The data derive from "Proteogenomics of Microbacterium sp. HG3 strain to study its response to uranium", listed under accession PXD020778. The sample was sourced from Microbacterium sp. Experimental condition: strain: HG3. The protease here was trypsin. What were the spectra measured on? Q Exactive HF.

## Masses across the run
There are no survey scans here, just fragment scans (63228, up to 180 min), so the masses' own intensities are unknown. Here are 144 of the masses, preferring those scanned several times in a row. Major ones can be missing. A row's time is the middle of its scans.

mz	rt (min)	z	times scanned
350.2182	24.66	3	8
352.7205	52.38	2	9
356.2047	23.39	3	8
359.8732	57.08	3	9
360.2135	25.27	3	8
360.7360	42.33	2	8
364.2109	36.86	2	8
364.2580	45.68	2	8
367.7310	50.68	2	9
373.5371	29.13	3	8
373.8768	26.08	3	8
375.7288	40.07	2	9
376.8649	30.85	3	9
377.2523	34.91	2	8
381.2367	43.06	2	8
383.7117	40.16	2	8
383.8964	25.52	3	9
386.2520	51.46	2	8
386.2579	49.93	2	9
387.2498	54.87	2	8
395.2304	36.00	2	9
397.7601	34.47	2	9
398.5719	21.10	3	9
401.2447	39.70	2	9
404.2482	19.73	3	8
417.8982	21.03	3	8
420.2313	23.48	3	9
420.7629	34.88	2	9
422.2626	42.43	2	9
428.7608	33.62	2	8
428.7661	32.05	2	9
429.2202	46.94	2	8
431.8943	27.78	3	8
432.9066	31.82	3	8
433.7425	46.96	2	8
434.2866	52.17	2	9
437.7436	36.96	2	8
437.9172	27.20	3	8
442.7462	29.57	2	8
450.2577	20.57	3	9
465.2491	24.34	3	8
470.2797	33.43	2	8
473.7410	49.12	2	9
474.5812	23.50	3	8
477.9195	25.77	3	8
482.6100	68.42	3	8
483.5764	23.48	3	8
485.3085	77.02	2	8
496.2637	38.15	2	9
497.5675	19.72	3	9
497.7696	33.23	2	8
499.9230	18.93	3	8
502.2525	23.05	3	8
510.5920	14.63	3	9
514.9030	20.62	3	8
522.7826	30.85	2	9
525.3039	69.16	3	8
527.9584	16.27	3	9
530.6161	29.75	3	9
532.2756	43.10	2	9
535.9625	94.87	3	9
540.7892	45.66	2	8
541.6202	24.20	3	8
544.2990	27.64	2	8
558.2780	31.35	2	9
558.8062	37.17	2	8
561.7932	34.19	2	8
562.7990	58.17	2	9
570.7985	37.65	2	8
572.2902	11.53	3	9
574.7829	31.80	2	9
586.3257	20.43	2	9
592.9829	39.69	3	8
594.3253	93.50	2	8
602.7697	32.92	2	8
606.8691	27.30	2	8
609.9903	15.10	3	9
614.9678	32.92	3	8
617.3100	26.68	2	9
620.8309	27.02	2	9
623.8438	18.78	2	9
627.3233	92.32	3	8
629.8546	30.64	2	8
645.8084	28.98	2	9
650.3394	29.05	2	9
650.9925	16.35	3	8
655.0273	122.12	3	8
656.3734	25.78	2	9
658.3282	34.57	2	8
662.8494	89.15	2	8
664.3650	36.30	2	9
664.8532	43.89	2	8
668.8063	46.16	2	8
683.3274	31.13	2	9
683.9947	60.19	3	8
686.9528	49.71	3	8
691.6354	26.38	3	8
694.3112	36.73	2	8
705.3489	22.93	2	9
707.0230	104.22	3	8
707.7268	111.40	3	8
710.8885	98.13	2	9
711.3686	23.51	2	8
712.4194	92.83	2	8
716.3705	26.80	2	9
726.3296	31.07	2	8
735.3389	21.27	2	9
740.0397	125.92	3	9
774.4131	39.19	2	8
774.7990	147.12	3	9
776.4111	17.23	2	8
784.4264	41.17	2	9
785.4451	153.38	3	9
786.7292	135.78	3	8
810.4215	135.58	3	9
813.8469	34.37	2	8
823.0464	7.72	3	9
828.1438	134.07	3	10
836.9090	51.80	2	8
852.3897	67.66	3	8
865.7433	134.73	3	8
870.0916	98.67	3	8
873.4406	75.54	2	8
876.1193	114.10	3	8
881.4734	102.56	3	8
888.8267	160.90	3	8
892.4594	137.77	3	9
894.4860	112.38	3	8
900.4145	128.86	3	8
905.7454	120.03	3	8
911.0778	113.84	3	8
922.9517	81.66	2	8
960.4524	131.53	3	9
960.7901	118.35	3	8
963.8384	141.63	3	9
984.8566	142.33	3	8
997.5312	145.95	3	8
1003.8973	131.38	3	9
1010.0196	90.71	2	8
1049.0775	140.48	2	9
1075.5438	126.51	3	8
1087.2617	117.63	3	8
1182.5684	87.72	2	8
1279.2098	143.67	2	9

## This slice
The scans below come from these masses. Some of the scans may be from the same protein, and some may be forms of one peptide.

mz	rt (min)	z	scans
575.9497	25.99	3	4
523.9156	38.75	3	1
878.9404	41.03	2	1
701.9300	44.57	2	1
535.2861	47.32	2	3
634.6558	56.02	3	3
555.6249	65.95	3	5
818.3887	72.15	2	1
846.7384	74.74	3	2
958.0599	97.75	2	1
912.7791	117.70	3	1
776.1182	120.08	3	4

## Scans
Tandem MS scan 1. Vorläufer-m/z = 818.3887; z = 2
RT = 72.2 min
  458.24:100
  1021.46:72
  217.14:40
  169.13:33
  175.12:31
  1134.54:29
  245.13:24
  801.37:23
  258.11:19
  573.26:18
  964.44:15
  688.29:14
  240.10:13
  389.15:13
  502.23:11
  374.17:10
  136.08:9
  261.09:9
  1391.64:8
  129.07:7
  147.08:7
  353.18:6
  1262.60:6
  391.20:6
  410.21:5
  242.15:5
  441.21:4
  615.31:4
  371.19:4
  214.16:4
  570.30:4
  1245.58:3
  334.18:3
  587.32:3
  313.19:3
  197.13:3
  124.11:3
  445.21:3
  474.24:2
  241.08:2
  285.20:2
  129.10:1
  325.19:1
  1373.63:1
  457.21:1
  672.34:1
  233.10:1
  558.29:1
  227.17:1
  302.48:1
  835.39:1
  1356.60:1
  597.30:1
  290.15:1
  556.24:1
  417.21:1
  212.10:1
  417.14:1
Proposed peptides:
1) LMEQLGYLDDPADR (0.99)
From: DUF885 domain-containing protein (MLI01_18650, A0A4Y4B987, Microbacterium maritypicum)
Marked peaks:
y1	175.12
y2	290.15
y4	458.24
y5	573.26
y6	688.29
y7	801.37
y8	964.44
y9	1021.46
y10	1134.54
y11	1262.60
y12	1391.64
b2	245.13
b3	374.17
b4	502.23
b5	615.31
b6	672.34
b7	835.39
y4-NH3	441.21
y5-NH3	556.24
y11-NH3	1245.58
y12-H2O	1373.63
b5-H2O	597.30
a2	217.14
a4	474.24
a5	587.32
internal QL-CO	214.16
internal ME-CO	233.10
internal EQ-H2O	240.10
internal QL	242.15
internal EQ	258.11
internal ME	261.09
internal LGY	334.18
internal EQL-H2O	353.18
internal EQL	371.19
internal MEQ	389.15
Y immonium	136.08

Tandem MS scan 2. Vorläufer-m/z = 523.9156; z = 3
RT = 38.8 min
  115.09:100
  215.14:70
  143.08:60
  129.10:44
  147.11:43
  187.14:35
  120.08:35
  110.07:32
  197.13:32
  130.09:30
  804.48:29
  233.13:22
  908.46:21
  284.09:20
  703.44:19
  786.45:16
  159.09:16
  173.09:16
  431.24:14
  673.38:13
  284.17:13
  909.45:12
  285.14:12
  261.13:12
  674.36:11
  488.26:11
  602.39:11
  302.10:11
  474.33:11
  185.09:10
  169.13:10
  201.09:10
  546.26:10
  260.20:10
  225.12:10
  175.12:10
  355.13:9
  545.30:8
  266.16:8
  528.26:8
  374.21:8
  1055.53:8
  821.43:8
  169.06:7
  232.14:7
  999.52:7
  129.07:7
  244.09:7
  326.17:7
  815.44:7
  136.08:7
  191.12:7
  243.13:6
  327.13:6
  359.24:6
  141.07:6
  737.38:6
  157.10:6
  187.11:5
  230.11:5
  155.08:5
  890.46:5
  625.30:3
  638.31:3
Proposed peptides:
1) AAEGDAFSFKDFHK (0.99)
From: DUF885 domain-containing protein (MLI01_18650, A0A4Y4B987, Microbacterium maritypicum)
Marked peaks:
y1	147.11
y2	284.17
y3	431.24
y4	546.26
y5	674.36
y6	821.43
y7	908.46
y8	1055.53
y8^2+	528.26
b2	143.08
y1-H2O	129.10
y1-NH3	130.09
y2-H2O	266.16
y7-H2O	890.46
a2	115.09
internal GDA	244.09
internal EGD-H2O	284.09
internal EGD	302.10
H immonium	110.07
F immonium	120.08

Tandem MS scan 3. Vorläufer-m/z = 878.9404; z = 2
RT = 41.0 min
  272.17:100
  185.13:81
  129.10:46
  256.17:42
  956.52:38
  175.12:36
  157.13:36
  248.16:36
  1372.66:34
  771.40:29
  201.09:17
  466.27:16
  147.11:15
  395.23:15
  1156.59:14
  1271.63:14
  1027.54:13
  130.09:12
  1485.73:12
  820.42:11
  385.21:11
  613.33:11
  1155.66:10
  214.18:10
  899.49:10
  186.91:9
Proposed peptides:
1) IAAETDEAGKSAFAFTK (0.99)
Marked peaks:
y1	147.11
y2	248.16
y3	395.23
y4	466.27
y5	613.33
y7	771.40
y8	899.49
y9	956.52
y11	1156.59
y12	1271.63
y13	1372.66
b2	185.13
b3	256.17
b4	385.21
y1-H2O	129.10
y1-NH3	130.09
a2	157.13
internal AE	201.09

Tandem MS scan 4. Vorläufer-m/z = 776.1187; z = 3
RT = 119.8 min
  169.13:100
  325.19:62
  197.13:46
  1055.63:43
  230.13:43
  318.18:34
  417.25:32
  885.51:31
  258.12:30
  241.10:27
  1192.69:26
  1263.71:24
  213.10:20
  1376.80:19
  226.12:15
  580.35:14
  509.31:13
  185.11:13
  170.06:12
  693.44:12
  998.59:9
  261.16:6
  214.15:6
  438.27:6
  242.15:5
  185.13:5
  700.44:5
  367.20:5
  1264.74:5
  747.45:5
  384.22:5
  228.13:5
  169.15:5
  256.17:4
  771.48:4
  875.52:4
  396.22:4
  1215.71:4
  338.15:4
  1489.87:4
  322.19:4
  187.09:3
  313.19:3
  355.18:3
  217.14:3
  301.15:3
Proposed peptides:
1) WAPVQLAAIIAHGIGGAGLIVGNK (0.99)
Marked peaks:
y2	261.16
y3	318.18
y4	417.25
y7	700.44
y8	771.48
y10	885.51
y11	998.59
y12	1055.63
y13	1192.69
y14	1263.71
y15	1376.80
y16	1489.87
b2	258.12
b3	355.18
y3-NH3	301.15
a2	230.13
internal PV-CO	169.13
internal LA	185.13
internal PV	197.13
internal QL-CO	214.15
internal VQ	228.13
internal QL	242.15
internal LAA	256.17
internal QLA	313.19
internal IAH	322.19
internal PVQ	325.19
internal QLAA	384.22
internal APVQ	396.22
internal PVQL	438.27
internal PVQLA	509.31
internal PVQLAA	580.35

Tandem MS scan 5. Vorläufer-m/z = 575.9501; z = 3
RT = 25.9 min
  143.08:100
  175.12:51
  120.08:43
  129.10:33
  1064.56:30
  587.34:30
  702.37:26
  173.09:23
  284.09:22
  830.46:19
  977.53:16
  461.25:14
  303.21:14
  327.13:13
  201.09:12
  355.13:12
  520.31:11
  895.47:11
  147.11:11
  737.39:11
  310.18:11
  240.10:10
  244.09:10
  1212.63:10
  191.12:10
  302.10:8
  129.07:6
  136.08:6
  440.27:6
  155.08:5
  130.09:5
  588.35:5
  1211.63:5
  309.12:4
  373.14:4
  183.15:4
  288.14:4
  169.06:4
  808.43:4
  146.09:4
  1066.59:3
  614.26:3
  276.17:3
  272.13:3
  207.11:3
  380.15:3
Relative to scan 2, the neutral mass is about 156.10 Da heavier. The peaks in common include scan 2's b2. Shifted by that mass: that scan's y1 to 303.21 (y2 here), y2 to 440.27 (y3 here), y3 to 587.34 (y4 here), y4 to 702.37 (y5 here), y5 to 830.46 (y6 here).
Proposed peptides:
1) AAEGDAFSFKDFHKR (0.99)
From: DUF885 domain-containing protein (MLI01_18650, A0A4Y4B987, Microbacterium maritypicum)
Marked peaks:
y1	175.12
y2	303.21
y3	440.27
y4	587.34
y5	702.37
y6	830.46
y7	977.53
y8	1064.56
y9	1211.63
b2	143.08
b3	272.13
internal AE-CO	173.09
internal AE	201.09
internal GDA	244.09
internal FK	276.17
internal EGD-H2O	284.09
internal EGD	302.10
internal AEGD	373.14
F immonium	120.08

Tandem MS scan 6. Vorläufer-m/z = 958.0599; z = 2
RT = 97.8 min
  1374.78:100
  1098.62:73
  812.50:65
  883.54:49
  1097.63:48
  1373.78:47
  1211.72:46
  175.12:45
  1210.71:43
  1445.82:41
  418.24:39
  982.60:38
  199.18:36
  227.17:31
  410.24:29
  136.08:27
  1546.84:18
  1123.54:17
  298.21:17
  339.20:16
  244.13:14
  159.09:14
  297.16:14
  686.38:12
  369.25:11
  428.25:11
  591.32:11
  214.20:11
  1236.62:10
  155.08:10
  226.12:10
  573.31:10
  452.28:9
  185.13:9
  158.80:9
Proposed peptides:
1) ILAATAYLDVAPTVVAVAR isolated at M+1 (0.99)
Marked peaks:
y1	175.12
y8	812.50
y9	883.54
y10	982.60
y11	1097.63
y12	1210.71
y13	1373.78
b2	227.17
b3	298.21
b4	369.25
b5-H2O	452.28
b7-H2O	686.38
a2	199.18
internal LA	185.13
internal AAT-H2O	226.12
internal AAT	244.13
Y immonium	136.08
y12 isotope	1211.72
y13 isotope	1374.78

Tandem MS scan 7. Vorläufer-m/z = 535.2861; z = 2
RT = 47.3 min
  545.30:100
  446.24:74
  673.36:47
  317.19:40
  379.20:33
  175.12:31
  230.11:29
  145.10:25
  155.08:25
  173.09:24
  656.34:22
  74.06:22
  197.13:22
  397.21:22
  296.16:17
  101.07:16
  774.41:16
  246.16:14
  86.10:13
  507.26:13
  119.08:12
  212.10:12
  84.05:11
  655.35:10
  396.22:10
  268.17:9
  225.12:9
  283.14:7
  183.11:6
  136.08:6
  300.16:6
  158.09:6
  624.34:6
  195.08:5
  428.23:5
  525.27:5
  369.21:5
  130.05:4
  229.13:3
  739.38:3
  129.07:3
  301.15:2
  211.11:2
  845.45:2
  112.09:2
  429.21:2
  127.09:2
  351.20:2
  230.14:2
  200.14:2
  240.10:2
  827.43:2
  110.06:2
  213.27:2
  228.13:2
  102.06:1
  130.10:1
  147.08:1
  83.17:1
Proposed peptides:
1) (-17.03)-QLATQVEAAR (0.99)
Marked peaks:
y1	175.12
y2	246.16
y3	317.19
y4	446.24
y5	545.30
y6	673.36
y7	774.41
y8	845.45
b2	225.12
b3	296.16
b4	397.21
b5	525.27
b6	624.34
y1-NH3	158.09
y2-NH3	229.13
y3-NH3	300.16
y4-H2O	428.23
y4-NH3	429.21
y6-H2O	655.35
y6-NH3	656.34
y8-H2O	827.43
b4-H2O	379.20
b5-H2O	507.26
a1	84.05
a2	197.13
a3	268.17
a4	369.21
internal AT-CO	145.10
internal AT-H2O	155.08
internal AT	173.09
internal QV-CO	200.14
internal TQ-H2O	212.10
internal QV	228.13
internal TQ	230.11
internal ATQ-H2O	283.14
internal ATQ	301.15
T immonium	74.06
L/I immonium	86.10
Q immonium	101.07
E immonium	102.06
R-NH3 immonium	112.09

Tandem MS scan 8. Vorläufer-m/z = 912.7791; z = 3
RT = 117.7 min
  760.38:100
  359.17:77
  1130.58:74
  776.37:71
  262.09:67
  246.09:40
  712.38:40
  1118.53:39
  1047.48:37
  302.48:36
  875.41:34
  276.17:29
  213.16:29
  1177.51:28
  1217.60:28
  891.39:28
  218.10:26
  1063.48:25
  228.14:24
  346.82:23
Proposed peptides: unknown

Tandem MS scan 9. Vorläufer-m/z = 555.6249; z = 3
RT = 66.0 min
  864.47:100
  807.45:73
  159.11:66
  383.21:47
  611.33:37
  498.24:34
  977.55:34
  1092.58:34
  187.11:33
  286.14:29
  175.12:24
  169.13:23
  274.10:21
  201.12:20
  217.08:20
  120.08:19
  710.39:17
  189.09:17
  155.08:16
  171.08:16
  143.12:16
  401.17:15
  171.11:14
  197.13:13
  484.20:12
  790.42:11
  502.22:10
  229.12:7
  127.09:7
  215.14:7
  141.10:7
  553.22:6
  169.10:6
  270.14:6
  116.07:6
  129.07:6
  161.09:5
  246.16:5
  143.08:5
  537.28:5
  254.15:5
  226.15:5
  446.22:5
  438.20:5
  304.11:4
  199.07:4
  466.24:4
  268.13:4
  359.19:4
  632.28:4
Proposed peptides:
1) VSTDGLDLGPVLDHAR (0.99)
Marked peaks:
y1	175.12
y2	246.16
y3	383.21
y4	498.24
y5	611.33
y6	710.39
y7	807.45
y8	864.47
y9	977.55
y10	1092.58
b2	187.11
y7-NH3	790.42
b2-H2O	169.10
b3-H2O	270.14
a2	159.11
internal GP-CO	127.09
internal GL-CO	143.12
internal GP	155.08
internal ST-CO	161.09
internal PV-CO	169.13
internal ST-H2O	171.08
internal GL	171.11
internal ST	189.09
internal PV	197.13
internal TD-H2O	199.07
internal LD-CO	201.12
internal TD	217.08
internal LD	229.12
internal GPV	254.15
internal TDG	274.10
internal DGL	286.14
internal STD	304.11
internal DGLD	401.17

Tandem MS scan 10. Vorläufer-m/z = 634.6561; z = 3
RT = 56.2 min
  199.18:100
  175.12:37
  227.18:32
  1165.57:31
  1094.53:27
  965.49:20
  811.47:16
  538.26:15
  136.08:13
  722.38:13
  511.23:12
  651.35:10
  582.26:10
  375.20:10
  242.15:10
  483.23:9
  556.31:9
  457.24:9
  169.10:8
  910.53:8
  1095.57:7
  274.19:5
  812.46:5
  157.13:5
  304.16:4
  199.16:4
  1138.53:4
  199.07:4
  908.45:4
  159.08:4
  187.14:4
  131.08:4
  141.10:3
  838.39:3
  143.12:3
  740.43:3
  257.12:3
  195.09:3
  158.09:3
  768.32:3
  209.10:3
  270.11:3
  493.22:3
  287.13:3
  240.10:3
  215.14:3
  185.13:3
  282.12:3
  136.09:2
Proposed peptides:
1) LLAGTSGHAEGWALYAER (0.99)
From: DUF885 domain-containing protein (MLI01_18650, A0A4Y4B987, Microbacterium maritypicum)
Marked peaks:
y1	175.12
y2	304.16
y3	375.20
y4	538.26
y5	651.35
y6	722.38
y8	965.49
y9	1094.53
y10	1165.57
y16^2+	838.39
b2	227.18
y1-NH3	158.09
y2-NH3	287.13
a2	199.18
internal GT-CO	131.08
internal LA-CO	157.13
internal GT	159.08
internal LA	185.13
internal GH	195.09
internal HA	209.10
internal LAG	242.15
internal SGH	282.12
Y immonium	136.08

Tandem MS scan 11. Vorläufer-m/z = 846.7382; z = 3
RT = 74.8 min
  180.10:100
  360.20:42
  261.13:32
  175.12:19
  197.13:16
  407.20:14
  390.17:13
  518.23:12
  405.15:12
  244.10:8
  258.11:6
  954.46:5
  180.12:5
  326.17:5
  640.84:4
Proposed peptides:
1) LM(+15.99)EQLGYLDDPADRLGM(+15.99)LDGQR (0.90)
From: DUF885 domain-containing protein (MLI01_18650, A0A4Y4B987, Microbacterium maritypicum)
Marked peaks:
y1	175.12
y3	360.20
y17^2+	954.46
b2	261.13
b3	390.17
b4	518.23
b2-CH4SO	197.13
b3-CH4SO	326.17
internal EQ	258.11
internal M(+15.99)EQ	405.15

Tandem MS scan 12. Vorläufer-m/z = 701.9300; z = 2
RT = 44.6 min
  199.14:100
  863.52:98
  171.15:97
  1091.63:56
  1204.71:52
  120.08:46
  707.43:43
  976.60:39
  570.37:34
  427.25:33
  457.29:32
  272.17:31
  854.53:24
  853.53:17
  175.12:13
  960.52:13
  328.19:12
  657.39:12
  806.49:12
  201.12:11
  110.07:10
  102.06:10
Proposed peptides:
1) VVLDIGVHLGKPR (0.99)
From: DUF885 domain-containing protein (MLI01_18650, A0A4Y4B987, Microbacterium maritypicum)
Marked peaks:
y1	175.12
y2	272.17
y4	457.29
y5	570.37
y6	707.43
y7	806.49
y8	863.52
y9	976.60
y10	1091.63
y11	1204.71
b2	199.14
b4	427.25
a2	171.15
H immonium	110.07

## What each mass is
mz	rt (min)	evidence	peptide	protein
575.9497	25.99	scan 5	AAEGDAFSFKDFHKR	DUF885 domain-containing protein (A0A4Y4B987)
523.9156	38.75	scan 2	AAEGDAFSFKDFHK	DUF885 domain-containing protein (A0A4Y4B987)
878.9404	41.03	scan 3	IAAETDEAGKSAFAFTK	-
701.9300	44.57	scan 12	VVLDIGVHLGKPR	DUF885 domain-containing protein (A0A4Y4B987)
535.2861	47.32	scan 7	(-17.03)-QLATQVEAAR	-
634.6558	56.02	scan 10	LLAGTSGHAEGWALYAER	DUF885 domain-containing protein (A0A4Y4B987)
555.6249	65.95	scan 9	VSTDGLDLGPVLDHAR	-
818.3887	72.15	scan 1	LMEQLGYLDDPADR	DUF885 domain-containing protein (A0A4Y4B987)
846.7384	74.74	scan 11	LM(+15.99)EQLGYLDDPADRLGM(+15.99)LDGQR	DUF885 domain-containing protein (A0A4Y4B987)
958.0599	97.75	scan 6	ILAATAYLDVAPTVVAVAR isolated at M+1	-
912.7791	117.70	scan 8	unlabelled	-
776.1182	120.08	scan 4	WAPVQLAAIIAHGIGGAGLIVGNK	-

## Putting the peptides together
- Scans 1, 2, 5, 10, 11 and 12: 6 peptides of DUF885 domain-containing protein (MLI01_18650, A0A4Y4B987, Microbacterium maritypicum). These scans cover residues 408-447, 453-465 and 525-539 of its 558 residues.